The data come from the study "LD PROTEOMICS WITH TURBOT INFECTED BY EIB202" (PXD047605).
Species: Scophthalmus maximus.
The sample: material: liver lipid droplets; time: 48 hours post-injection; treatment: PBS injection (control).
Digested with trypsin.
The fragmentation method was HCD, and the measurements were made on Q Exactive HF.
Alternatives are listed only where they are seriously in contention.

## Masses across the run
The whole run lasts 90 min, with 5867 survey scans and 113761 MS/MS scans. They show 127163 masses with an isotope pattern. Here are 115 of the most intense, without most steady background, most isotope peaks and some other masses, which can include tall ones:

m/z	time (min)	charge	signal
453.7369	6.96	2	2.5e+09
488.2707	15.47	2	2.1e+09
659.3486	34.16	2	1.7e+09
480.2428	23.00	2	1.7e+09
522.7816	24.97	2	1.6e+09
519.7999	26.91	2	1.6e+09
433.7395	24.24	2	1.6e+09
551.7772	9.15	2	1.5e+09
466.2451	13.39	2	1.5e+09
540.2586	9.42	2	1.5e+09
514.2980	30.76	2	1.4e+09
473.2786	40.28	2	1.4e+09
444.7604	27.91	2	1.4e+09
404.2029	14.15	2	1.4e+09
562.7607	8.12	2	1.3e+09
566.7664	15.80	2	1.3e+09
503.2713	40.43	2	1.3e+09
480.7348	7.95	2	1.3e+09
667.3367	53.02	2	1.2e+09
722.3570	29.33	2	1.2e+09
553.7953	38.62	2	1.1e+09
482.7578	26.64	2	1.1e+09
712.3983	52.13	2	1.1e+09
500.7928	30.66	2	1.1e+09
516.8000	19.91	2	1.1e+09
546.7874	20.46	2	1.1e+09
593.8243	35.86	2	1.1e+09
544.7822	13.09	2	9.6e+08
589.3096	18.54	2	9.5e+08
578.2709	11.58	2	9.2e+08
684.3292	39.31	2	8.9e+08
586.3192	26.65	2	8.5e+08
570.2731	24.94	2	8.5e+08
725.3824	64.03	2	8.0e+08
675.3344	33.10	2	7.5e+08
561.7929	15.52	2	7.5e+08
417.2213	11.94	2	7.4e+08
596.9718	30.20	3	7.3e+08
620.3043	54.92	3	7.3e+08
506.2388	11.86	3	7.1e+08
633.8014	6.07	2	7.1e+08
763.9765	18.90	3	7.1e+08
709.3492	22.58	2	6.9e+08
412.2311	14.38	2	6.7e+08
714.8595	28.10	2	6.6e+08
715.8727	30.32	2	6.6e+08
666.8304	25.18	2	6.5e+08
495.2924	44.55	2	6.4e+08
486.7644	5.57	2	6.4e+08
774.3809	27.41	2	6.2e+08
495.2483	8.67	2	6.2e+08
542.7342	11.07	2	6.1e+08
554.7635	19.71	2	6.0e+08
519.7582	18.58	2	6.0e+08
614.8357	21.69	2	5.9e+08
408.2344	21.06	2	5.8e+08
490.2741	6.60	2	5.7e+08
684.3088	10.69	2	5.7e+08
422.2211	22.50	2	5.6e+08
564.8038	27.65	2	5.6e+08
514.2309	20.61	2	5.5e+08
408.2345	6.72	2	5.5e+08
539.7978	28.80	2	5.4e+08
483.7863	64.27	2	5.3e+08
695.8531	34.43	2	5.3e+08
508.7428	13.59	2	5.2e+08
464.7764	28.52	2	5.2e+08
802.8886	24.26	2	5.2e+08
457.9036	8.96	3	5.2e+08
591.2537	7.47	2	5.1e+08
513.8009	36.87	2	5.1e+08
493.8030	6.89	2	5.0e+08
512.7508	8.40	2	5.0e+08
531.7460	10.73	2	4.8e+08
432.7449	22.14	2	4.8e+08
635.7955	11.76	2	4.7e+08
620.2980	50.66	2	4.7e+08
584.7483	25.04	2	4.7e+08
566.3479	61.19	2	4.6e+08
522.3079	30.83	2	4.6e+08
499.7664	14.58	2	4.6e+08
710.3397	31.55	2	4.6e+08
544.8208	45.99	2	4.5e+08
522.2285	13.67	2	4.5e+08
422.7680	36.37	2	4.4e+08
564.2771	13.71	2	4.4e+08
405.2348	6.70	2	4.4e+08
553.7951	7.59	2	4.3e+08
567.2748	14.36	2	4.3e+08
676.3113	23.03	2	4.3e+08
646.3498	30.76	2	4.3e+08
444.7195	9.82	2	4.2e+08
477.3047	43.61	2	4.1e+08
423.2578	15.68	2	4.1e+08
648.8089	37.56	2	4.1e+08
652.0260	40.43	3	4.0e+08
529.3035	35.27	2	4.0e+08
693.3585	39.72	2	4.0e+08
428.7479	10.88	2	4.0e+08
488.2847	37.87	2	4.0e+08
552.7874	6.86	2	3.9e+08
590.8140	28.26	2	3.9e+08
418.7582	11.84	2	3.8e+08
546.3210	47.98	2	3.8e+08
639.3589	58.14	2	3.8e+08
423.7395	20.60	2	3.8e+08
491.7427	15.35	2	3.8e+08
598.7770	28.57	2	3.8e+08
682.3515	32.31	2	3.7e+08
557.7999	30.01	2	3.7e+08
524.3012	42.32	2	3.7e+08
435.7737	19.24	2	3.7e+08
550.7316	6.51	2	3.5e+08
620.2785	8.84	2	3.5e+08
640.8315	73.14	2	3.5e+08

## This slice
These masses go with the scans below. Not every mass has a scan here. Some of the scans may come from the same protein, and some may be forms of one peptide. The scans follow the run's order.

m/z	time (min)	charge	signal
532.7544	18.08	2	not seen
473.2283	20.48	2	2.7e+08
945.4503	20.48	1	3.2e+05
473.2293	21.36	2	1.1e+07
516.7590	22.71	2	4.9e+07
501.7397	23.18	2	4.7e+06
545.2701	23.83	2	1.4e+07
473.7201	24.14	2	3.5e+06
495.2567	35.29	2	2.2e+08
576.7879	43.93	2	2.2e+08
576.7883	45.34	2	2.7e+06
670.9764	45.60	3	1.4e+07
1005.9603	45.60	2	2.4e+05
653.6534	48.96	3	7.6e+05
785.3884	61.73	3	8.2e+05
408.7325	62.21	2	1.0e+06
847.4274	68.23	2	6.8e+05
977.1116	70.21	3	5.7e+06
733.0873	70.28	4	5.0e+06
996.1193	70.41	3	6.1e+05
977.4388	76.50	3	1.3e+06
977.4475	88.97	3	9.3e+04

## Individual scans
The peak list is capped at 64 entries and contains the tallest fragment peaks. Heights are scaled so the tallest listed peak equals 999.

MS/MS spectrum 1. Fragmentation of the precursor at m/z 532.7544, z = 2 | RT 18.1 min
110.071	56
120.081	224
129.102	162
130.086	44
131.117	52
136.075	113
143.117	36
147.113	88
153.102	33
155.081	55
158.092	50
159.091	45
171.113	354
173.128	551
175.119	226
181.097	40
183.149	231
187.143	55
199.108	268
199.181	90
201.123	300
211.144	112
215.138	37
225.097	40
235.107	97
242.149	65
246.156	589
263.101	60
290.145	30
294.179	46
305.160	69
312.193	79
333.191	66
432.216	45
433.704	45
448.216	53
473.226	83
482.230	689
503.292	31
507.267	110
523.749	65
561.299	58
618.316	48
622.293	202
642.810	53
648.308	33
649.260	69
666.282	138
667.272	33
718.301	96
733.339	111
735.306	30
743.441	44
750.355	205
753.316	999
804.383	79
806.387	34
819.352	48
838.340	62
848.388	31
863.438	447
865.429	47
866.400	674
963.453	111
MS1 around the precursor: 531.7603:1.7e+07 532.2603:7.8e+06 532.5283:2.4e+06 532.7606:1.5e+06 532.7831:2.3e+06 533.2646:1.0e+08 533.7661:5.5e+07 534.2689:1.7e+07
Identified fragments: y1-NH3 at 158.092 | imm. W at 159.091 | a2 at 171.113 | internal LS-CO at 173.128 | y1 at 175.119 | b2-H2O at 181.097 | internal PL-CO at 183.149 | b2 at 199.108 | internal LS at 201.123 | internal PL at 211.144 | y2 at 246.156 | b3-H2O at 294.179 | b3 at 312.193 | y7^2+ at 433.704 | y4 at 448.216 | y8-H2O^2+ at 473.226 | y8^2+ at 482.230 | parent-H2O^2+ at 523.749 | y5-NH3 at 649.260 | y5 at 666.282 | internal PLSW[Dioxidation]SD at 718.301 | y6-H2O at 735.306 | y6 at 753.316 | b7 at 819.352 | y7-H2O at 848.388 | y7 at 866.400 | y8 at 963.453
Peptide call: TPLSW[Dioxidation]SDAR (high)
Source protein: Putative C-type lectin domain family 10 member A-like (SMAX5B_004486, A0A2U9B070)

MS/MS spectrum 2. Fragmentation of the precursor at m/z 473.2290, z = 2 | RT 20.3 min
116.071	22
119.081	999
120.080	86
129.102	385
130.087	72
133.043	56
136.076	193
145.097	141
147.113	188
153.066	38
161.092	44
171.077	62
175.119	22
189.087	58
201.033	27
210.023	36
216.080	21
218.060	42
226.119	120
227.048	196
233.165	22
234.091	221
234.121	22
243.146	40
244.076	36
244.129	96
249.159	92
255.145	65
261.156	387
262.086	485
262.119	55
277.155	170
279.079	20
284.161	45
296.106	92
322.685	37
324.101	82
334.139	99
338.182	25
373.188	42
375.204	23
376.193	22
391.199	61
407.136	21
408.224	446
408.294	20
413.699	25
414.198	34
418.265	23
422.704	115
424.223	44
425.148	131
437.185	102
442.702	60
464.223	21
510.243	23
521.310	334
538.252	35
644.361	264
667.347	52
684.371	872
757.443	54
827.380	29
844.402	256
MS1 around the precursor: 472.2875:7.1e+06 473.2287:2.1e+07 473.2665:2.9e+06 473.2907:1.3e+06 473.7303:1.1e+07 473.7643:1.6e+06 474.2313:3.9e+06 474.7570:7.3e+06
Identified fragments: imm. F at 120.080 | y1-H2O at 129.102 | y1-NH3 at 130.087 | imm. C(cam) at 133.043 | imm. Y at 136.076 | y1 at 147.113 | a2 at 234.091 | y2-H2O at 243.146 | b2-H2O at 244.076 | y2-NH3 at 244.129 | internal YL-CO at 249.159 | y2 at 261.156 | b2 at 262.086 | internal FN at 262.119 | internal YL at 277.155 | internal C[Carbamidomethyl]Y-CO at 296.106 | internal C[Carbamidomethyl]Y at 324.101 | internal LFN at 375.204 | y3-NH3 at 391.199 | b3-H2O at 407.136 | y3 at 408.224 | y6^2+ at 422.704 | internal YLF at 424.223 | b3 at 425.148 | internal C[Carbamidomethyl]YL at 437.185 | parent-H2O^2+ at 464.223 | y4 at 521.310 | y5-NH3 at 667.347 | y5 at 684.371 | y6-NH3 at 827.380 | y6 at 844.402
Peptide call: TC[Carbamidomethyl]YLFNK (very high)
Source protein: Putative C-type lectin domain family 10 member A-like (SMAX5B_004486, A0A2U9B070)

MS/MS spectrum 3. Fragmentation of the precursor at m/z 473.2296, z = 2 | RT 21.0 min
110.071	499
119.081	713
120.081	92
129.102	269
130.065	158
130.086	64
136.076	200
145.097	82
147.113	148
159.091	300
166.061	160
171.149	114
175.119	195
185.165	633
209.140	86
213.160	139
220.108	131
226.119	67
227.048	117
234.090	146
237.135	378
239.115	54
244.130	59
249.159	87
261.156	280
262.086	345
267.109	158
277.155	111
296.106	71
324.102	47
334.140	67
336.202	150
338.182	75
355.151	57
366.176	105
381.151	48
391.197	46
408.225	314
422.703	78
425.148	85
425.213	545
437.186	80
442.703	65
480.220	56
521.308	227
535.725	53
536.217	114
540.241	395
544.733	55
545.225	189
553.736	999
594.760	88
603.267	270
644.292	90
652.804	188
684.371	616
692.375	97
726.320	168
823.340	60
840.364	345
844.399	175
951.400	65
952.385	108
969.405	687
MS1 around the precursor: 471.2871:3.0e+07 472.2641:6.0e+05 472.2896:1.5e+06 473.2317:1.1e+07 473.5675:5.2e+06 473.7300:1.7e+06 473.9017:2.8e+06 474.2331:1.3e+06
Same precursor as scan 2. Recurring here: that scan's b3, y1, y2, y3, y4, y5, y6 and y6^2+.
Identified fragments: imm. F at 120.081 | y1-H2O at 129.102 | y1-NH3 at 130.086 | imm. Y at 136.076 | y1 at 147.113 | a2 at 234.090 | y2-NH3 at 244.130 | y2 at 261.156 | b2 at 262.086 | y3-NH3 at 391.197 | y3 at 408.225 | y6^2+ at 422.703 | b3 at 425.148 | internal C[Carbamidomethyl]YL at 437.186 | y4 at 521.308 | y5 at 684.371 | y6 at 844.399
Peptide call: TC[Carbamidomethyl]YLFNK (very high)
Source protein: Putative C-type lectin domain family 10 member A-like (SMAX5B_004486, A0A2U9B070)
Likely interfering peptide: IVVHENWDSYR, charge 3, m/z 473.23; its peaks: y1 at 175.119 | b2 at 213.160 | y2 at 338.182 | y3 at 425.213 | y4 at 540.241 | b6 at 692.375 | y5 at 726.320 | y6 at 840.364 | y7 at 969.405

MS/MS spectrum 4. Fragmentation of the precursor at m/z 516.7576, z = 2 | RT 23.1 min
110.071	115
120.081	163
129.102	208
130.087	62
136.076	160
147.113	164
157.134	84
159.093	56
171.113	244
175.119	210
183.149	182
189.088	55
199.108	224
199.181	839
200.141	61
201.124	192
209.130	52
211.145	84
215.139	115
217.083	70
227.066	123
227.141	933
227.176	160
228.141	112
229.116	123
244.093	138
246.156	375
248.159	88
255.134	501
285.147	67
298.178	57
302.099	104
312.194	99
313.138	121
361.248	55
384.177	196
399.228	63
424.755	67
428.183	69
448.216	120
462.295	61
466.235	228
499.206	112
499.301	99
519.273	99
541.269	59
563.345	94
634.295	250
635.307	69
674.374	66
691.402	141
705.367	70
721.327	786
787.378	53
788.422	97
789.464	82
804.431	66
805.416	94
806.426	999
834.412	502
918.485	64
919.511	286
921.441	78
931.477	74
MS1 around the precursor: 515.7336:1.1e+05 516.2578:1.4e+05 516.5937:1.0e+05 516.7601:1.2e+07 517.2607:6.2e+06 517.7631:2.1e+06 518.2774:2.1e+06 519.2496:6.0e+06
Relative to scan 1, this peptide measures about 31.99 Da lighter. Recurring here: that scan's b2, b3, y1, y2 and y4. Shifted by that mass, divided by the ion's charge: that scan's y5 to 634.295, y6 to 721.327, y7 to 834.412, y8^2+ to 466.235.
Identified fragments: imm. W at 159.093 | a2 at 171.113 | y1 at 175.119 | b2 at 199.108 | y2 at 246.156 | internal PLS at 298.178 | b3 at 312.194 | b4 at 399.228 | y4 at 448.216 | y8^2+ at 466.235 | y5 at 634.295 | y6 at 721.327 | y7 at 834.412
Peptide call: TPLSWSDAR (very high)
Source protein: Putative C-type lectin domain family 10 member A-like (SMAX5B_004486, A0A2U9B070)
Likely interfering peptide: LLDQTTLTK, charge 2, m/z 516.80; its peaks: y1 at 147.113 | b2 at 227.176 | y2 at 248.159 | y4 at 462.295 | y5 at 563.345 | y6 at 691.402 | y7 at 806.426 | y8 at 919.511

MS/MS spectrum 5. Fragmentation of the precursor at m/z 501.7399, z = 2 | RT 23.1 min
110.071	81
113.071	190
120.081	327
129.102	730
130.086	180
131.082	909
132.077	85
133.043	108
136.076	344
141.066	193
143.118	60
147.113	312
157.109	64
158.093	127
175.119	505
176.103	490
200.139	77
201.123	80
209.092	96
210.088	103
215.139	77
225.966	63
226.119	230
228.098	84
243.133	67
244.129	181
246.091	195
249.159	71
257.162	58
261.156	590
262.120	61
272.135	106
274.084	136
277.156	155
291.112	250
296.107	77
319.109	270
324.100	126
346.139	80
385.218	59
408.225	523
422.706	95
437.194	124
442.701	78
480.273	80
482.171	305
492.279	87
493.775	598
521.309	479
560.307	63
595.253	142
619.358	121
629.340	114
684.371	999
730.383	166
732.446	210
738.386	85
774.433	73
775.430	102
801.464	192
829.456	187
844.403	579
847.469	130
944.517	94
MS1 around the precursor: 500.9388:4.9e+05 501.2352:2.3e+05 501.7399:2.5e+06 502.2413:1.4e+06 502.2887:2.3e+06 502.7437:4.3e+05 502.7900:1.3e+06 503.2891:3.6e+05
Against scan 3, the neutral mass is about 57.02 Da heavier. Shared peaks include that scan's y1, y2, y3, y4, y5, y6 and y6^2+. Moved by the same mass: scan 3's b2 to 319.109, b3 to 482.171.
Identified fragments: imm. F at 120.081 | y1-H2O at 129.102 | y1-NH3 at 130.086 | a1 at 131.082 | imm. C(cam) at 133.043 | imm. Y at 136.076 | y1 at 147.113 | y2-NH3 at 244.129 | internal YL-CO at 249.159 | y2 at 261.156 | internal FN at 262.120 | internal YL at 277.156 | a2 at 291.112 | internal C[Carbamidomethyl]Y-CO at 296.107 | b2 at 319.109 | internal C[Carbamidomethyl]Y at 324.100 | y3 at 408.225 | y6^2+ at 422.706 | b3 at 482.171 | y4 at 521.309 | b4 at 595.253 | y5 at 684.371 | y6 at 844.403
Peptide call: [Carbamidomethyl]-TC[Carbamidomethyl]YLFNK (high)
Source protein: Putative C-type lectin domain family 10 member A-like (SMAX5B_004486, A0A2U9B070)

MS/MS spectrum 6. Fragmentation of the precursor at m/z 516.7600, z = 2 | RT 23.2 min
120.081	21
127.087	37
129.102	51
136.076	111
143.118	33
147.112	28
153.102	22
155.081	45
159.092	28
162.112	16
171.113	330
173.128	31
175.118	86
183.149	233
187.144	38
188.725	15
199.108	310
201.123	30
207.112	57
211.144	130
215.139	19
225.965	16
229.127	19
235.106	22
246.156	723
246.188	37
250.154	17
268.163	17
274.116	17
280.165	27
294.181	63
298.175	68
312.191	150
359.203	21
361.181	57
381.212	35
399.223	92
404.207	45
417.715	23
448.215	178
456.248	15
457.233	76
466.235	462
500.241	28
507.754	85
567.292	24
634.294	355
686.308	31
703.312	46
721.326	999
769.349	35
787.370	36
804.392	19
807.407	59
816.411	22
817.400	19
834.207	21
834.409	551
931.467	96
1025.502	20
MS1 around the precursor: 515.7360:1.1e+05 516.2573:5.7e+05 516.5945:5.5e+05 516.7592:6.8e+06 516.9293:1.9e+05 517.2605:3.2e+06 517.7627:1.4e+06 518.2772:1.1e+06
Same precursor as scan 4 and at about the same time. Shared peaks include that scan's b4, y1, y2, y4, y5, y6, y7 and y8^2+.
Identified fragments: imm. W at 159.092 | a2 at 171.113 | internal LS-CO at 173.128 | y1 at 175.118 | internal PL-CO at 183.149 | b2 at 199.108 | internal LS at 201.123 | internal PL at 211.144 | y2-NH3 at 229.127 | y2 at 246.156 | internal SW at 274.116 | internal PLS-H2O at 280.165 | b3-H2O at 294.181 | internal PLS at 298.175 | b3 at 312.191 | y3 at 361.181 | b4-H2O at 381.212 | b4 at 399.223 | y4 at 448.215 | y8-H2O^2+ at 457.233 | y8^2+ at 466.235 | parent-H2O^2+ at 507.754 | b5-H2O at 567.292 | y5 at 634.294 | y6-H2O at 703.312 | y6 at 721.326 | b7-H2O at 769.349 | y7 at 834.409 | y8 at 931.467
Peptide call: TPLSWSDAR (very high)
Source protein: Putative C-type lectin domain family 10 member A-like (SMAX5B_004486, A0A2U9B070)

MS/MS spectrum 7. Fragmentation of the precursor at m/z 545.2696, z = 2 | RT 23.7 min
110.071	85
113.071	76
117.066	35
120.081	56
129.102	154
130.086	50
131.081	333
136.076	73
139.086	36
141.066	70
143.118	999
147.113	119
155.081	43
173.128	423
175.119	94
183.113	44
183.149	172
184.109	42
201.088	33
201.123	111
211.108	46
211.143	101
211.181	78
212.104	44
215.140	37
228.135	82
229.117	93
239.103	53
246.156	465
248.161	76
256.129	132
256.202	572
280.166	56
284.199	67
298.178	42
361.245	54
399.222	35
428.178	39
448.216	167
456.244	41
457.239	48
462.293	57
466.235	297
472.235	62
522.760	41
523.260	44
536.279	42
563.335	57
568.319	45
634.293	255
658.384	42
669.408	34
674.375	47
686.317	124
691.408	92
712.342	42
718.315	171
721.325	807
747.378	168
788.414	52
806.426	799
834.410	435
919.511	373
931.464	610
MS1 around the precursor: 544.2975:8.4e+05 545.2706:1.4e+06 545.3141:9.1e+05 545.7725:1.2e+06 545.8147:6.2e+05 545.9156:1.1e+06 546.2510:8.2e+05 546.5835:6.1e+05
Relative to scan 6, this peptide measures about 57.02 Da heavier. Shared peaks include scan 6's y1, y2, y4, y5, y6, y7, y8 and y8^2+. Moved by the same mass: scan 6's b2 to 256.129, b4 to 456.244.
Identified fragments: a1 at 131.081 | y1 at 175.119 | a2 at 228.135 | y2 at 246.156 | b2 at 256.129 | internal PLS-H2O at 280.166 | internal PLS at 298.178 | y4 at 448.216 | b4 at 456.244 | y8^2+ at 466.235 | y5 at 634.293 | internal PLSWSD at 686.317 | y6 at 721.325 | y7 at 834.410 | y8 at 931.464
Peptide call: [Carbamidomethyl]-TPLSWSDAR (moderate)
Source protein: Putative C-type lectin domain family 10 member A-like (SMAX5B_004486, A0A2U9B070), if the peptide is right

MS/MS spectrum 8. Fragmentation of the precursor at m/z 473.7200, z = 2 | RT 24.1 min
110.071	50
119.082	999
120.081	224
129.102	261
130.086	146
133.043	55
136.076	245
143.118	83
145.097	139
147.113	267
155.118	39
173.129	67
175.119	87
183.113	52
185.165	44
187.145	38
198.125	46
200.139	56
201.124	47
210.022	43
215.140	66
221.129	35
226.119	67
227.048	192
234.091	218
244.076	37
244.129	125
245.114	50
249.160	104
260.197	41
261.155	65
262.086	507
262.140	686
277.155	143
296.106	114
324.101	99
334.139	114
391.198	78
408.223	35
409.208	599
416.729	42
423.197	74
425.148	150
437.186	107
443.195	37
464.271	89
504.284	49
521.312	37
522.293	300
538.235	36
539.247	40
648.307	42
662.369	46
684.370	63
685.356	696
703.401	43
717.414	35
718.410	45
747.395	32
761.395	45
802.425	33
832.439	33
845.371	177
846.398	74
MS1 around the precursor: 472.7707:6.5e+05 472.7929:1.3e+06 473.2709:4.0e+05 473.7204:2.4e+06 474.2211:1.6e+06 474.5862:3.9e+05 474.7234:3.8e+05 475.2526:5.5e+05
Compared with scan 3, the neutral mass is about 0.98 Da heavier. The peaks in common include that scan's b2, b3 and y1. Moved by the same mass, divided by the ion's charge: that scan's y2 to 262.140, y3 to 409.208, y4 to 522.293, y5 to 685.356, y6^2+ to 423.197.
Identified fragments: imm. F at 120.081 | y1-H2O at 129.102 | y1-NH3 at 130.086 | imm. C(cam) at 133.043 | imm. Y at 136.076 | y1 at 147.113 | a2 at 234.091 | b2-H2O at 244.076 | y2-H2O at 244.129 | y2-NH3 at 245.114 | internal YL-CO at 249.160 | b2 at 262.086 | y2 at 262.140 | internal YL at 277.155 | internal C[Carbamidomethyl]Y-CO at 296.106 | internal C[Carbamidomethyl]Y at 324.101 | y3-H2O at 391.198 | y3 at 409.208 | y6^2+ at 423.197 | b3 at 425.148 | internal C[Carbamidomethyl]YL at 437.186 | y4-H2O at 504.284 | y4 at 522.293 | b4 at 538.235 | internal YLFN[Deamidated] at 539.247 | y5 at 685.356
Peptide call: TC[Carbamidomethyl]YLFN[Deamidated]K (very high)
Source protein: Putative C-type lectin domain family 10 member A-like (SMAX5B_004486, A0A2U9B070)

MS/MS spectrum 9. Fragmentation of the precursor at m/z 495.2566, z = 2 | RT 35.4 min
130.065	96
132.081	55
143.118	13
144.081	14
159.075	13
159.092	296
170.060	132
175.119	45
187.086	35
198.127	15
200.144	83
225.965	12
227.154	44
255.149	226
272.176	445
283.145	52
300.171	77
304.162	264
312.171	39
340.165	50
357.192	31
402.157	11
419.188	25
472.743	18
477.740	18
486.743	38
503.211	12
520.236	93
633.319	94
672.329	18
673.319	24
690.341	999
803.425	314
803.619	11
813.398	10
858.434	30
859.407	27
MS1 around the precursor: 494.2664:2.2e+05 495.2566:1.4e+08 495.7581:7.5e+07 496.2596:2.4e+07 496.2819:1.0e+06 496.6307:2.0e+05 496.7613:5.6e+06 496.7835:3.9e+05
Identified fragments: imm. W at 159.092 | y1 at 175.119 | a2 at 272.176 | b2 at 300.171 | y2 at 304.162 | b3 at 357.192 | y3 at 419.188 | parent-NH3^2+ at 486.743 | y4-NH3 at 503.211 | y4 at 520.236 | y5 at 633.319 | y6-H2O at 672.329 | y6-NH3 at 673.319 | y6 at 690.341 | y7 at 803.425
Peptide call: WLGLTDER (very high)
Source protein: Putative C-type lectin domain family 10 member A-like (SMAX5B_004486, A0A2U9B070)

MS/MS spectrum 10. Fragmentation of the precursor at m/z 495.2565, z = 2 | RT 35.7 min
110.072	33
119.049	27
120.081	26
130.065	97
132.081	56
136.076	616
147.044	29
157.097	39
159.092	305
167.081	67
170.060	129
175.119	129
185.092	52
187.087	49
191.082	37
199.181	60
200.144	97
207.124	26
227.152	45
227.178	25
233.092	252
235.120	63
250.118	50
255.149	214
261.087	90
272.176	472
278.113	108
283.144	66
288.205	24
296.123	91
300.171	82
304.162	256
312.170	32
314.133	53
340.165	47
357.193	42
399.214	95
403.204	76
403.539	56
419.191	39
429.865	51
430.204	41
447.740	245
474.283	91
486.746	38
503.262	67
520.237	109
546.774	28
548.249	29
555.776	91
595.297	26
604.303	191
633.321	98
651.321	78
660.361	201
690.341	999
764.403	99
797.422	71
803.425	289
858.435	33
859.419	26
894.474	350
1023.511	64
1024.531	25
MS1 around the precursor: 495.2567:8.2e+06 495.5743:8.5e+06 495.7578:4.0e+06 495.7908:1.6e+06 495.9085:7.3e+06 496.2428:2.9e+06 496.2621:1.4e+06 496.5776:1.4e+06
Same precursor as scan 9 and at about the same time. The peaks in common include scan 9's b3, y1, y2, y3, y4, y5, y6 and y7.
Identified fragments: imm. W at 159.092 | y1 at 175.119 | a2 at 272.176 | b2 at 300.171 | y2 at 304.162 | b3 at 357.193 | y3 at 419.191 | parent-NH3^2+ at 486.746 | y4 at 520.237 | y5 at 633.321 | y6 at 690.341 | y7 at 803.425
Peptide call: WLGLTDER (very high)
Source protein: Putative C-type lectin domain family 10 member A-like (SMAX5B_004486, A0A2U9B070)

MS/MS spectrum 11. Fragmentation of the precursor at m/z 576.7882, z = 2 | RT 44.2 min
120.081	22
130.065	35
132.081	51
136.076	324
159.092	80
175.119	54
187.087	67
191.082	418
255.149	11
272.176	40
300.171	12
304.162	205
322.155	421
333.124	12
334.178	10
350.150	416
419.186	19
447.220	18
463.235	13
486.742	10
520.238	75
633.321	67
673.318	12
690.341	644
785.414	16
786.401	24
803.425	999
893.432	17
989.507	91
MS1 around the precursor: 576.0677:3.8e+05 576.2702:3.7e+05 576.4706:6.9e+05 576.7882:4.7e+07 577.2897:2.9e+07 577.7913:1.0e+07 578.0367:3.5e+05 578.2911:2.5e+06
Compared with scan 9, the neutral mass is about 163.06 Da heavier. Recurring here: that scan's y1, y2, y3, y4, y5, y6 and y7. Moved by the same mass: that scan's b2 to 463.235 (b3 here).
Identified fragments: imm. Y at 136.076 | imm. W at 159.092 | y1 at 175.119 | internal WL-CO at 272.176 | internal WL at 300.171 | y2 at 304.162 | a2 at 322.155 | b2 at 350.150 | y3 at 419.186 | b3 at 463.235 | y8-NH3^2+ at 486.742 | y4 at 520.238 | y5 at 633.321 | y6-NH3 at 673.318 | y6 at 690.341 | y7-H2O at 785.414 | y7-NH3 at 786.401 | y7 at 803.425 | y8 at 989.507
Peptide call: YWLGLTDER (very high)
Source protein: Putative C-type lectin domain family 10 member A-like (SMAX5B_004486, A0A2U9B070)

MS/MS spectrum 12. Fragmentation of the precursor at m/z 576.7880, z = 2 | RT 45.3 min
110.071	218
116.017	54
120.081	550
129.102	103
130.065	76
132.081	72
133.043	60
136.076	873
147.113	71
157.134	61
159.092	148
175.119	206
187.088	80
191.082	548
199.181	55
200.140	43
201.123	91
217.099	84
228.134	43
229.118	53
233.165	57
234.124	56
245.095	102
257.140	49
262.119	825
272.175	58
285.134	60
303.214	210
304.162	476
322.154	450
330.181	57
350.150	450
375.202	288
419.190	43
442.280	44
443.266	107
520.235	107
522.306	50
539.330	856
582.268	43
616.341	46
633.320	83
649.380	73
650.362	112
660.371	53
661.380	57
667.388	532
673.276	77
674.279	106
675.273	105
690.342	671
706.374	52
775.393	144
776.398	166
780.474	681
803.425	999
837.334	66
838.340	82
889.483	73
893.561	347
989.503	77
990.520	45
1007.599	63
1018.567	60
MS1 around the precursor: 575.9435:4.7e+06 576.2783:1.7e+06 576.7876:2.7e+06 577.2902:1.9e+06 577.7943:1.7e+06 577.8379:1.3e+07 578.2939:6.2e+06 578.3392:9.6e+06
The same precursor as scan 11. Recurring here: scan 11's y1, y2, y3, y4, y5, y6, y7 and y8.
Identified fragments: imm. Y at 136.076 | imm. W at 159.092 | y1 at 175.119 | y2 at 304.162 | a2 at 322.154 | b2 at 350.150 | y3 at 419.190 | y4 at 520.235 | y5 at 633.320 | y6 at 690.342 | y7 at 803.425 | y8 at 989.503
Peptide call: YWLGLTDER (very high)
Source protein: Putative C-type lectin domain family 10 member A-like (SMAX5B_004486, A0A2U9B070)

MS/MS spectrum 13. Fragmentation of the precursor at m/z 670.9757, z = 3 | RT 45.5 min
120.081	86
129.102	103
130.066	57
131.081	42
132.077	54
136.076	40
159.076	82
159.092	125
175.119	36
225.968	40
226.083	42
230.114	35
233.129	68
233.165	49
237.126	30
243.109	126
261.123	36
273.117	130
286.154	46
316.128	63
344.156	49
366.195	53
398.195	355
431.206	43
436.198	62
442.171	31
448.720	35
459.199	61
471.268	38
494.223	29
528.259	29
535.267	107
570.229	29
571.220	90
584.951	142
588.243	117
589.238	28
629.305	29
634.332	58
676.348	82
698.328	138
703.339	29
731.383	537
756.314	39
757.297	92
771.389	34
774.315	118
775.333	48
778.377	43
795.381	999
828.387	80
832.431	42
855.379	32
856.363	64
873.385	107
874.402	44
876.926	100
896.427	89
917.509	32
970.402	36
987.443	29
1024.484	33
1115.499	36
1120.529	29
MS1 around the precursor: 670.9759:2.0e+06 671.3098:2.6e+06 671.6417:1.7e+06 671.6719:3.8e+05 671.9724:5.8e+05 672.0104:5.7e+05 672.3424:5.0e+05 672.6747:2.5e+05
Identified fragments: a2 at 131.081 | imm. Y at 136.076 | b2 at 159.076 | imm. W at 159.092 | y1 at 175.119 | internal QT at 230.114 | internal PY-CO at 233.129 | internal NQ at 243.109 | internal PY at 261.123 | b3 at 273.117 | internal WV at 286.154 | internal WE at 316.128 | internal NQT at 344.156 | y6-CH4SO^2+ at 366.195 | y6^2+ at 398.195 | a4 at 431.206 | y3 at 436.198 | b4-NH3 at 442.171 | y7^2+ at 448.720 | b4 at 459.199 | y4-CH4SO at 471.268 | internal WVNQ at 528.259 | y4 at 535.267 | b5-H2O at 570.229 | b5-NH3 at 571.220 | b5 at 588.243 | y5-CH4SO at 634.332 | y5 at 698.328 | y11-H2O^2+ at 703.339 | y6-CH4SO at 731.383 | b6-H2O at 756.314 | b6-NH3 at 757.297 | b6 at 774.315 | y6 at 795.381 | y7-CH4SO at 832.431 | b7-H2O at 855.379 | b7-NH3 at 856.363 | b7 at 873.385 | y7 at 896.427 | b8-NH3 at 970.402 | b8 at 987.443 | y8 at 1024.484 | b9 at 1115.499 | y9-H2O at 1120.529
Peptide call: TGNWEWVNQTPYVM[Oxidation]NR (very high)
Source protein: Putative C-type lectin domain family 10 member A-like (SMAX5B_004486, A0A2U9B070)

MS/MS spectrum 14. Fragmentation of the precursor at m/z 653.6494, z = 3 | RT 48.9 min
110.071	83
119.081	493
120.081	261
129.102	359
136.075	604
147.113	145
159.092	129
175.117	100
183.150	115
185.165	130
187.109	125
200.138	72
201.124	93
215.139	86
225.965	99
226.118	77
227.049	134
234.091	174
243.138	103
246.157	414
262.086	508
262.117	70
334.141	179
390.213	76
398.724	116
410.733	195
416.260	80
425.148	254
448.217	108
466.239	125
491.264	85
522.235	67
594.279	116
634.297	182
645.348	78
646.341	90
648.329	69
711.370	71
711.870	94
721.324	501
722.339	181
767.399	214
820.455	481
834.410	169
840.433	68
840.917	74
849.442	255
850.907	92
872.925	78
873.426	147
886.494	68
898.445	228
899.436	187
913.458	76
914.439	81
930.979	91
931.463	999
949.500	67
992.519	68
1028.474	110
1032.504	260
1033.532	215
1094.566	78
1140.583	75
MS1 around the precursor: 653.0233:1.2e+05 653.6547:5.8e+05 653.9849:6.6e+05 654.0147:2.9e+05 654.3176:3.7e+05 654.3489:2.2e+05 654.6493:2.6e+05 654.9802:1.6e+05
Relative to scan 6, this peptide measures about 926.42 Da heavier. The peaks in common include scan 6's y1, y2, y4, y5, y6, y7, y8 and y8^2+.
Identified fragments: imm. F at 120.081 | imm. Y at 136.075 | imm. W at 159.092 | y1 at 175.117 | internal LS at 201.124 | a2 at 234.091 | y2 at 246.157 | b2 at 262.086 | internal FN at 262.117 | internal FNK at 390.213 | b3 at 425.148 | y4 at 448.217 | y8^2+ at 466.239 | internal FNKT at 491.264 | y5 at 634.297 | y12^2+ at 711.370 | y12^2+ 13C at 711.870 | y6 at 721.324 | y7 at 834.410 | y14-H2O^2+ at 840.433 | y14-NH3^2+ at 840.917 | y14^2+ at 849.442 | y8-H2O at 913.458 | y8-NH3 at 914.439 | y8 at 931.463 | b8 at 1028.474 | y9 at 1032.504
Peptide call: TC[Carbamidomethyl]YLFNKTPLSWSDAR (high)
Source protein: Putative C-type lectin domain family 10 member A-like (SMAX5B_004486, A0A2U9B070)

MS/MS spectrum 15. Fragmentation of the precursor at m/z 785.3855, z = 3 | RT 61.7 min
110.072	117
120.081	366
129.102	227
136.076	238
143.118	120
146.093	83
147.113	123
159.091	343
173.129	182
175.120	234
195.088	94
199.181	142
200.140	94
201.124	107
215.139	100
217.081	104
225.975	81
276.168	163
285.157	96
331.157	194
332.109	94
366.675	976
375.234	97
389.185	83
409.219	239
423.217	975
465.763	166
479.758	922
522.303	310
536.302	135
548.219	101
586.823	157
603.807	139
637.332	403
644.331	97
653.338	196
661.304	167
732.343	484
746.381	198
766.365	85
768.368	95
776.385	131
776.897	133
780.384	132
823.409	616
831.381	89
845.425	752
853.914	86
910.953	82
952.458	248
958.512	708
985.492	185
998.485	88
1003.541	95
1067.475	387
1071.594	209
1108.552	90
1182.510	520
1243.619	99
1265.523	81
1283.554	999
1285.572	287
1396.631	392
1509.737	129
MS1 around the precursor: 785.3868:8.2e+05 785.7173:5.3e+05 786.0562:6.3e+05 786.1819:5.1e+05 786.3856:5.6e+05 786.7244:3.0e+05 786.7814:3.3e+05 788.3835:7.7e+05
Identified fragments: imm. H at 110.072 | imm. F at 120.081 | imm. W at 159.091 | internal VT-CO at 173.129 | y1 at 175.120 | b2 at 195.088 | internal VT at 201.124 | internal IT at 215.139 | internal ES at 217.081 | y2 at 276.168 | b6^2+ at 331.157 | internal TDD at 332.109 | b7^2+ at 366.675 | y3 at 375.234 | internal SHLA at 409.219 | b8^2+ at 423.217 | b9^2+ at 479.758 | y4 at 522.303 | b10^2+ at 536.302 | b5 at 548.219 | b11^2+ at 586.823 | y5 at 637.332 | b12^2+ at 644.331 | b6 at 661.304 | b7 at 732.343 | b14^2+ at 766.365 | y6 at 823.409 | b8 at 845.425 | y7 at 952.458 | b9 at 958.512 | y8 at 1067.475 | b10 at 1071.594 | y9 at 1182.510 | y10 at 1283.554 | y11 at 1396.631 | y12 at 1509.737
Peptide call: GHESHLAILITDDEWDFVTR (very high)
Source protein: Putative C-type lectin domain family 10 member A-like (SMAX5B_004486, A0A2U9B070)

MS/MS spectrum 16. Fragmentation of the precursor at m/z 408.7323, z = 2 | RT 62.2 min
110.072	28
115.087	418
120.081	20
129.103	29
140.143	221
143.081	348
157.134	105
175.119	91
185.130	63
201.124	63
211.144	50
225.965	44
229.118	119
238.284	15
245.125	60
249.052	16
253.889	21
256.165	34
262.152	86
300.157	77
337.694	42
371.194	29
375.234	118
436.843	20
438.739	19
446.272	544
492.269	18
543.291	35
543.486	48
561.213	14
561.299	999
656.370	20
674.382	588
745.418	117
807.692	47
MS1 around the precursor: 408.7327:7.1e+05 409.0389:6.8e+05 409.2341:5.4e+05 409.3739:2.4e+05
Identified fragments: a2 at 115.087 | b2 at 143.081 | internal AL-CO at 157.134 | y1 at 175.119 | internal AL at 185.130 | internal IS at 201.124 | internal LD at 229.118 | y2-NH3 at 245.125 | b3 at 256.165 | y2 at 262.152 | internal ALD at 300.157 | y6^2+ at 337.694 | b4 at 371.194 | y3 at 375.234 | y4 at 446.272 | y5-H2O at 543.291 | y5 at 561.299 | y6-H2O at 656.370 | y6 at 674.382 | y7 at 745.418
Peptide call: AALDAISR (very high)
Source protein: Putative C-type lectin domain family 10 member A-like (SMAX5B_004486, A0A2U9B070)

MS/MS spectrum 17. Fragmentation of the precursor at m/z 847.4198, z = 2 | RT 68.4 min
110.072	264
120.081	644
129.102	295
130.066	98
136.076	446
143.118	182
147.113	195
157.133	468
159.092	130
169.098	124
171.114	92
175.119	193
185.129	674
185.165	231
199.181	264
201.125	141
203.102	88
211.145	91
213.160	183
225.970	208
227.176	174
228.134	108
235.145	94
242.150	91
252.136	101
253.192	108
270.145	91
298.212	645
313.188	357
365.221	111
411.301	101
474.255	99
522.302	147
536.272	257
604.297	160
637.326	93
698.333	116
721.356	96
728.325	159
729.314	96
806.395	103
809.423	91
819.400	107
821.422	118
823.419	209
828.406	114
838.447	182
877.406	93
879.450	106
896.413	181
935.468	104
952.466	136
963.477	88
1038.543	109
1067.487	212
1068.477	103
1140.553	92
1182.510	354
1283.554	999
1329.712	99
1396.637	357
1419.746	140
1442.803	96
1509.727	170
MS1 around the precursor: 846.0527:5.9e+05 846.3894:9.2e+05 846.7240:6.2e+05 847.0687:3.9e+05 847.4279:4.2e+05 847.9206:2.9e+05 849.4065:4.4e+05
Relative to scan 15, the neutral mass is about 660.31 Da lighter. The peaks in common include scan 15's y5, y6, y7, y8, y9, y10, y11 and y12.
Identified fragments: imm. F at 120.081 | a2 at 157.133 | imm. W at 159.092 | y1 at 175.119 | b2 at 185.129 | internal IL-CO at 199.181 | internal VT at 201.125 | internal IL at 227.176 | b3 at 298.212 | b4 at 411.301 | y4 at 522.302 | y5 at 637.326 | y6-NH3 at 806.395 | y6 at 823.419 | y7 at 952.466 | y8 at 1067.487 | y9 at 1182.510 | y10 at 1283.554 | y11 at 1396.637 | y12 at 1509.727
Peptide call: AILITDDEWDFVTR (high)
Source protein: Putative C-type lectin domain family 10 member A-like (SMAX5B_004486, A0A2U9B070)

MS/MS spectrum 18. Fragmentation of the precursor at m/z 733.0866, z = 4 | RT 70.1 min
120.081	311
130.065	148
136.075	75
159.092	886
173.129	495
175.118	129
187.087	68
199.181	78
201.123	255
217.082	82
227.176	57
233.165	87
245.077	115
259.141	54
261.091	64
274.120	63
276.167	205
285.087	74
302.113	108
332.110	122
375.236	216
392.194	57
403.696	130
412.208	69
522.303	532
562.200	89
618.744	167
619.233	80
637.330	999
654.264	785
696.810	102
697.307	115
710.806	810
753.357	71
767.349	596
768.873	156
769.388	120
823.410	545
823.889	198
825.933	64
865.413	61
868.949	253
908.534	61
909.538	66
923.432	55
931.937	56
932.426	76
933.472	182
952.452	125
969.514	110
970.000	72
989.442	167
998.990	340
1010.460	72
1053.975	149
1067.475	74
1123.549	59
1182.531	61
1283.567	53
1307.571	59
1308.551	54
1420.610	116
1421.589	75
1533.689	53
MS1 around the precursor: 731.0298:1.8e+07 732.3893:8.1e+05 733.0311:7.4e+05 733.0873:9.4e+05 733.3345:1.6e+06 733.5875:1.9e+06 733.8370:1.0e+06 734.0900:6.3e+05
Compared with scan 15, this peptide measures about 575.18 Da heavier. Shared peaks include scan 15's y1, y2, y3, y4, y5, y6, y7 and y8. Moved by the same mass, divided by the ion's charge: scan 15's b6^2+ to 618.744 (b10^2+ here), b7^2+ to 654.264 (b11^2+ here), b8 to 1420.610 (b12 here), b8^2+ to 710.806 (b12^2+ here), b9 to 1533.689 (b13 here).
Identified fragments: imm. F at 120.081 | imm. W at 159.092 | internal VT-CO at 173.129 | y1 at 175.118 | internal IL-CO at 199.181 | internal VT at 201.123 | internal ES at 217.082 | internal IL at 227.176 | internal DE at 245.077 | y2-NH3 at 259.141 | a2 at 274.120 | y2 at 276.167 | b2 at 302.113 | internal TDD at 332.110 | y3 at 375.236 | y6-NH3^2+ at 403.696 | y6^2+ at 412.208 | y4 at 522.303 | b9^2+ at 562.200 | b10^2+ at 618.744 | y5 at 637.330 | b11^2+ at 654.264 | b12^2+ at 710.806 | b13^2+ at 767.349 | y6 at 823.410 | b14^2+ at 823.889 | b15-H2O^2+ at 865.413 | b16^2+ at 931.937 | y7 at 952.452 | b17^2+ at 989.442 | y8 at 1067.475 | b12 at 1420.610 | b13 at 1533.689
Peptide call: DWC[Carbamidomethyl]NGHESHLAILITDDEWDFVTR (very high)
Source protein: Putative C-type lectin domain family 10 member A-like (SMAX5B_004486, A0A2U9B070)

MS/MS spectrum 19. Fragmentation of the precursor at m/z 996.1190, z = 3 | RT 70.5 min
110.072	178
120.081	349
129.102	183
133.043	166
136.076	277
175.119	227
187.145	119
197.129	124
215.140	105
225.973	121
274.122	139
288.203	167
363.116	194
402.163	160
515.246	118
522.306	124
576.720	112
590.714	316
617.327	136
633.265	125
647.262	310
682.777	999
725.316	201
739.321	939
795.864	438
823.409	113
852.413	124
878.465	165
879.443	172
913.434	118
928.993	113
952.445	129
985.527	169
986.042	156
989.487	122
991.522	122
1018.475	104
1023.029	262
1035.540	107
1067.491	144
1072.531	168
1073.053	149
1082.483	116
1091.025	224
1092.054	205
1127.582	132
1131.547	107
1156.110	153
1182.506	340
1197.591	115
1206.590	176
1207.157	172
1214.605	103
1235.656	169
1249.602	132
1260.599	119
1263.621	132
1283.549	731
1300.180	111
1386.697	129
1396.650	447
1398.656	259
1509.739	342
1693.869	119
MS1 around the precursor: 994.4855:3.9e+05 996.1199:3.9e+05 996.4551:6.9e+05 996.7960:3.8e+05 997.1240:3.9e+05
Identified fragments: imm. H at 110.072 | imm. F at 120.081 | imm. C(cam) at 133.043 | y1 at 175.119 | internal IT-CO at 187.145 | internal IT-H2O at 197.129 | internal IT at 215.140 | a2 at 274.122 | y4 at 522.306 | b9^2+ at 590.714 | y10-H2O^2+ at 633.265 | b10^2+ at 647.262 | b11^2+ at 682.777 | b12^2+ at 739.321 | b13^2+ at 795.864 | y6 at 823.409 | b14^2+ at 852.413 | y7 at 952.445 | y8 at 1067.491 | b18^2+ at 1082.483 | y9 at 1182.506 | y20-NH3^2+ at 1197.591 | y10 at 1283.549 | y11 at 1396.650 | y12 at 1509.739 | y14 at 1693.869
Peptide call: DWC[Carbamidomethyl]NGH[Carbamidomethyl]ESHLAILITDDEWDFVTR (very low); DWC[Carbamidomethyl]NGHESH[Carbamidomethyl]LAILITDDEWDFVTR (very low); [Carbamidomethyl]-DWC[Carbamidomethyl]NGHESHLAILITDDEWDFVTR (very low)
Localization is not certain.
Source protein: Putative C-type lectin domain family 10 member A-like (SMAX5B_004486, A0A2U9B070), if the peptide is right

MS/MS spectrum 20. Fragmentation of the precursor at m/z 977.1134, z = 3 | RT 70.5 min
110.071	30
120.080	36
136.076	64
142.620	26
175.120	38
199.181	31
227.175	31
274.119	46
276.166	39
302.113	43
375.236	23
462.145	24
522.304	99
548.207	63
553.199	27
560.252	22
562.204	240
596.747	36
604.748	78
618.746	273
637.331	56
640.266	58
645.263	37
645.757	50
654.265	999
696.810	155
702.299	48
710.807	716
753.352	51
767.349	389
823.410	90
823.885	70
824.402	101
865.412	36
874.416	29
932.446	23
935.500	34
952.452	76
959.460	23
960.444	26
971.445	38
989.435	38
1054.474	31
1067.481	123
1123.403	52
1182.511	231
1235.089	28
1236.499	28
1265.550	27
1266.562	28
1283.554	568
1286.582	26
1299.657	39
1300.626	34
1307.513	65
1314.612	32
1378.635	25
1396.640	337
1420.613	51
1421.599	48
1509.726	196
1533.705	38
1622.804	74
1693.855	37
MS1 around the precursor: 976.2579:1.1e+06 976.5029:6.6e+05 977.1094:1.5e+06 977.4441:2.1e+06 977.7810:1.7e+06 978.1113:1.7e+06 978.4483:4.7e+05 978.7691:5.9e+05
The same neutral mass as scan 18, in a different charge state and at about the same time. Recurring here: scan 18's y1, y2, y3, y4, y5, y6, y7 and y8.
Identified fragments: imm. H at 110.071 | imm. F at 120.080 | y1 at 175.120 | internal IL-CO at 199.181 | internal IL at 227.175 | a2 at 274.119 | y2 at 276.166 | b2 at 302.113 | y3 at 375.236 | b3 at 462.145 | y4 at 522.304 | b9-H2O^2+ at 553.199 | b9^2+ at 562.204 | b10^2+ at 618.746 | y5 at 637.331 | b11-H2O^2+ at 645.263 | b11-NH3^2+ at 645.757 | b11^2+ at 654.265 | b12-NH3^2+ at 702.299 | b12^2+ at 710.807 | b13^2+ at 767.349 | y6 at 823.410 | b14^2+ at 823.885 | b15-H2O^2+ at 865.412 | b15^2+ at 874.416 | y7 at 952.452 | parent-NH3^3+ at 971.445 | b17^2+ at 989.435 | y8 at 1067.481 | b9 at 1123.403 | y9 at 1182.511 | y10-H2O at 1265.550 | y10-H2O 13C at 1266.562 | y10 at 1283.554 | b11 at 1307.513 | y22^2+ at 1314.612 | y11-H2O at 1378.635 | y11 at 1396.640 | b12 at 1420.613 | y12 at 1509.726 | b13 at 1533.705 | y13 at 1622.804 | y14 at 1693.855
Peptide call: DWC[Carbamidomethyl]NGHESHLAILITDDEWDFVTR (very high)
Source protein: Putative C-type lectin domain family 10 member A-like (SMAX5B_004486, A0A2U9B070)

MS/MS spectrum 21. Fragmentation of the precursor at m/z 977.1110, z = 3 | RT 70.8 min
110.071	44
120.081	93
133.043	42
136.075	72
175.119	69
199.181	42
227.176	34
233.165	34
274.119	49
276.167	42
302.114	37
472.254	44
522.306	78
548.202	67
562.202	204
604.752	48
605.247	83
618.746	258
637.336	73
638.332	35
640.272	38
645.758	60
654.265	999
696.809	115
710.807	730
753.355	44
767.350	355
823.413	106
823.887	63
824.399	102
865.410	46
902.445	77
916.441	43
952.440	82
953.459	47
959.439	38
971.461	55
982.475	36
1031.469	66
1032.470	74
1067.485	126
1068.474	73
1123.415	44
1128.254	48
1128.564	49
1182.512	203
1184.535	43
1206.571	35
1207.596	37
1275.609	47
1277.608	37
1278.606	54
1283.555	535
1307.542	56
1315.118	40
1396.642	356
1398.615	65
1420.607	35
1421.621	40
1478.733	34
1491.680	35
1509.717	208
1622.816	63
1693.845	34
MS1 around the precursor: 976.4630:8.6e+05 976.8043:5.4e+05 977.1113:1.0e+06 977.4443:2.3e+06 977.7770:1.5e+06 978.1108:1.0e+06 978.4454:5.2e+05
The same neutral mass as scan 18, in a different charge state. The peaks in common include scan 18's b14^2+, y1, y2, y4, y5, y6, y7 and y8.
Identified fragments: imm. H at 110.071 | imm. F at 120.081 | imm. C(cam) at 133.043 | y1 at 175.119 | internal IL-CO at 199.181 | internal IL at 227.176 | a2 at 274.119 | y2 at 276.167 | b2 at 302.114 | y4 at 522.306 | b9^2+ at 562.202 | b10^2+ at 618.746 | y5 at 637.336 | b11-NH3^2+ at 645.758 | b11^2+ at 654.265 | b12^2+ at 710.807 | b13^2+ at 767.350 | y6 at 823.413 | b14^2+ at 823.887 | b15-H2O^2+ at 865.410 | y7 at 952.440 | y8 at 1067.485 | b9 at 1123.415 | y9 at 1182.512 | y10 at 1283.555 | b11 at 1307.542 | y11 at 1396.642 | b12 at 1420.607 | b12 13C at 1421.621 | y12 at 1509.717 | y13 at 1622.816 | y14 at 1693.845
Peptide call: DWC[Carbamidomethyl]NGHESHLAILITDDEWDFVTR (very high)
Source protein: Putative C-type lectin domain family 10 member A-like (SMAX5B_004486, A0A2U9B070)

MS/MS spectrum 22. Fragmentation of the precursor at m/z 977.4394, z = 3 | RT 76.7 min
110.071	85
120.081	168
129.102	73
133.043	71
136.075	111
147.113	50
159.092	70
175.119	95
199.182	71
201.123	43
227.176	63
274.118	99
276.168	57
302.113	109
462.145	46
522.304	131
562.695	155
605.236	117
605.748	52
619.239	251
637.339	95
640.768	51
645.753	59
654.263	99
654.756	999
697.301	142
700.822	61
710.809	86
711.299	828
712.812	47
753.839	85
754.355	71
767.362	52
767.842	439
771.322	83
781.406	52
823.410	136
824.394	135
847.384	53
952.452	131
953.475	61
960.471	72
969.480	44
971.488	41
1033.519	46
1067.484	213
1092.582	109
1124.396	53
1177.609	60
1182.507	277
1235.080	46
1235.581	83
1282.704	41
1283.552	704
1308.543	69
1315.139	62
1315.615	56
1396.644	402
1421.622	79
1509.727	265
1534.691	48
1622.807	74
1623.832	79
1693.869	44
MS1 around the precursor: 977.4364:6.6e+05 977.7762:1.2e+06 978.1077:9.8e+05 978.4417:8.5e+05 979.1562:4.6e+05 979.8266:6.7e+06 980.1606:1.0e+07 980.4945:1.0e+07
Against scan 20, this peptide measures about 0.98 Da heavier. The peaks in common include scan 20's y6, y7, y8, y9, y10, y11, y12 and y13. Moved by the same mass, divided by the ion's charge: scan 20's b9 to 1124.396, b9^2+ to 562.695, b10^2+ to 619.239, b11^2+ to 654.756, b12^2+ to 711.299.
Identified fragments: imm. H at 110.071 | imm. F at 120.081 | imm. C(cam) at 133.043 | imm. W at 159.092 | y1 at 175.119 | internal IL-CO at 199.182 | internal VT at 201.123 | internal IL at 227.176 | a2 at 274.118 | y2 at 276.168 | b2 at 302.113 | b3 at 462.145 | y4 at 522.304 | b9^2+ at 562.695 | b10^2+ at 619.239 | y5 at 637.339 | b11-H2O^2+ at 645.753 | b11^2+ at 654.756 | b12^2+ at 711.299 | b13^2+ at 767.842 | y6 at 823.410 | b14^2+ at 824.394 | y7 at 952.452 | y8 at 1067.484 | b9 at 1124.396 | y9 at 1182.507 | y21^2+ at 1235.080 | y21^2+ 13C at 1235.581 | y10 at 1283.552 | y11 at 1396.644 | y12 at 1509.727 | b13 at 1534.691 | y13 at 1622.807
Peptide call: DWC[Carbamidomethyl]N[Deamidated]GHESHLAILITDDEWDFVTR (high)
Source protein: Putative C-type lectin domain family 10 member A-like (SMAX5B_004486, A0A2U9B070)

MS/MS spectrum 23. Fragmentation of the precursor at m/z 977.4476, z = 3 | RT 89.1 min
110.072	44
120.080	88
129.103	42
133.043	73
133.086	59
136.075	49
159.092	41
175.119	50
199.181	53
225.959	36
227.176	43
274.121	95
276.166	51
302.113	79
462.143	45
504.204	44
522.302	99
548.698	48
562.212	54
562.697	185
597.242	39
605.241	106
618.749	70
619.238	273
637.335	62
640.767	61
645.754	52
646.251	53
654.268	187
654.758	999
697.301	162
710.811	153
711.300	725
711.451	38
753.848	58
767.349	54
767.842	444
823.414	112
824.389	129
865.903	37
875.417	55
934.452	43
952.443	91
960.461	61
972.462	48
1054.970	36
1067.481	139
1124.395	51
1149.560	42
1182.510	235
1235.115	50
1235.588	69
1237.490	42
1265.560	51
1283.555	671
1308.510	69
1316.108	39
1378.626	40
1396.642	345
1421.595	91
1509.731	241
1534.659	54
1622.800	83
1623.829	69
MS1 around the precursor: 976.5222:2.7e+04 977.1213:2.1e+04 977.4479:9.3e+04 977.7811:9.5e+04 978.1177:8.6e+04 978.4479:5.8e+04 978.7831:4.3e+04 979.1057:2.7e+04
Same precursor as scan 22, but 12 min later. Shared peaks include that scan's y6, y7, y8, y9, y10, y11, y12 and y13.
Identified fragments: imm. H at 110.072 | imm. F at 120.080 | imm. C(cam) at 133.043 | imm. W at 159.092 | y1 at 175.119 | internal IL-CO at 199.181 | internal IL at 227.176 | a2 at 274.121 | y2 at 276.166 | b2 at 302.113 | b3 at 462.143 | y4 at 522.302 | b9^2+ at 562.697 | b10^2+ at 619.238 | y5 at 637.335 | b11-H2O^2+ at 645.754 | b11-NH3^2+ at 646.251 | b11^2+ at 654.758 | b12^2+ at 711.300 | b13^2+ at 767.842 | y6 at 823.414 | b14^2+ at 824.389 | b15-H2O^2+ at 865.903 | y7-H2O at 934.452 | y7 at 952.443 | y8 at 1067.481 | b9 at 1124.395 | y9 at 1182.510 | b10 at 1237.490 | y10-H2O at 1265.560 | y10 at 1283.555 | b11 at 1308.510 | b23^2+ at 1378.626 | y11 at 1396.642 | b12 at 1421.595 | y12 at 1509.731 | b13 at 1534.659 | y13 at 1622.800
Peptide call: DWC[Carbamidomethyl]N[Deamidated]GHESHLAILITDDEWDFVTR (low)
Source protein: Putative C-type lectin domain family 10 member A-like (SMAX5B_004486, A0A2U9B070), if the peptide is right

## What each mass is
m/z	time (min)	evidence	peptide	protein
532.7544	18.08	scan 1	TPLSW[Dioxidation]SDAR	Putative C-type lectin domain family 10 member A-like (A0A2U9B070)
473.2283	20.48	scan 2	TC[Carbamidomethyl]YLFNK	Putative C-type lectin domain family 10 member A-like (A0A2U9B070)
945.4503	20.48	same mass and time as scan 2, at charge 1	TC[Carbamidomethyl]YLFNK	Putative C-type lectin domain family 10 member A-like (A0A2U9B070)
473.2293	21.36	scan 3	TC[Carbamidomethyl]YLFNK	Putative C-type lectin domain family 10 member A-like (A0A2U9B070)
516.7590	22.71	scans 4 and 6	TPLSWSDAR	Putative C-type lectin domain family 10 member A-like (A0A2U9B070)
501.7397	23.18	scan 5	[Carbamidomethyl]-TC[Carbamidomethyl]YLFNK	Putative C-type lectin domain family 10 member A-like (A0A2U9B070)
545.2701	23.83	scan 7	[Carbamidomethyl]-TPLSWSDAR (uncertain)	Putative C-type lectin domain family 10 member A-like (A0A2U9B070), if the peptide is right
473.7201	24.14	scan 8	TC[Carbamidomethyl]YLFN[Deamidated]K	Putative C-type lectin domain family 10 member A-like (A0A2U9B070)
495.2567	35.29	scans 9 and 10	WLGLTDER	Putative C-type lectin domain family 10 member A-like (A0A2U9B070)
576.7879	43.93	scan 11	YWLGLTDER	Putative C-type lectin domain family 10 member A-like (A0A2U9B070)
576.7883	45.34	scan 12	YWLGLTDER	Putative C-type lectin domain family 10 member A-like (A0A2U9B070)
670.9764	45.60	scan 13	TGNWEWVNQTPYVM[Oxidation]NR	Putative C-type lectin domain family 10 member A-like (A0A2U9B070)
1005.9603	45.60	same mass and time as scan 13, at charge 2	TGNWEWVNQTPYVM[Oxidation]NR	Putative C-type lectin domain family 10 member A-like (A0A2U9B070)
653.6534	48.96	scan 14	TC[Carbamidomethyl]YLFNKTPLSWSDAR	Putative C-type lectin domain family 10 member A-like (A0A2U9B070)
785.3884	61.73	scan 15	GHESHLAILITDDEWDFVTR	Putative C-type lectin domain family 10 member A-like (A0A2U9B070)
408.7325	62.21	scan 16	AALDAISR	Putative C-type lectin domain family 10 member A-like (A0A2U9B070)
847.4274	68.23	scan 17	AILITDDEWDFVTR	Putative C-type lectin domain family 10 member A-like (A0A2U9B070)
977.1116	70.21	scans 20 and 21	DWC[Carbamidomethyl]NGHESHLAILITDDEWDFVTR	Putative C-type lectin domain family 10 member A-like (A0A2U9B070)
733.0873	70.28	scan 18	DWC[Carbamidomethyl]NGHESHLAILITDDEWDFVTR	Putative C-type lectin domain family 10 member A-like (A0A2U9B070)
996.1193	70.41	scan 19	DWC[Carbamidomethyl]NGH[Carbamidomethyl]ESHLAILITDDEWDFVTR (only a guess)	Putative C-type lectin domain family 10 member A-like (A0A2U9B070), if the peptide is right
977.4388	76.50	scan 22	DWC[Carbamidomethyl]N[Deamidated]GHESHLAILITDDEWDFVTR	Putative C-type lectin domain family 10 member A-like (A0A2U9B070)
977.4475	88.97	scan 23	DWC[Carbamidomethyl]N[Deamidated]GHESHLAILITDDEWDFVTR (uncertain)	Putative C-type lectin domain family 10 member A-like (A0A2U9B070), if the peptide is right

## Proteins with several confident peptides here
- Scans 1, 2, 3, 4, 5, 6, 8, 9, 10, 11, 12, 13, 14, 15, 16, 17, 18, 20, 21 and 22: 10 peptides of Putative C-type lectin domain family 10 member A-like (SMAX5B_004486, A0A2U9B070). These scans cover residues 270-277, 310-349 and 356-380 of its 432 residues. Scans 7, 19 and 23 may belong here too.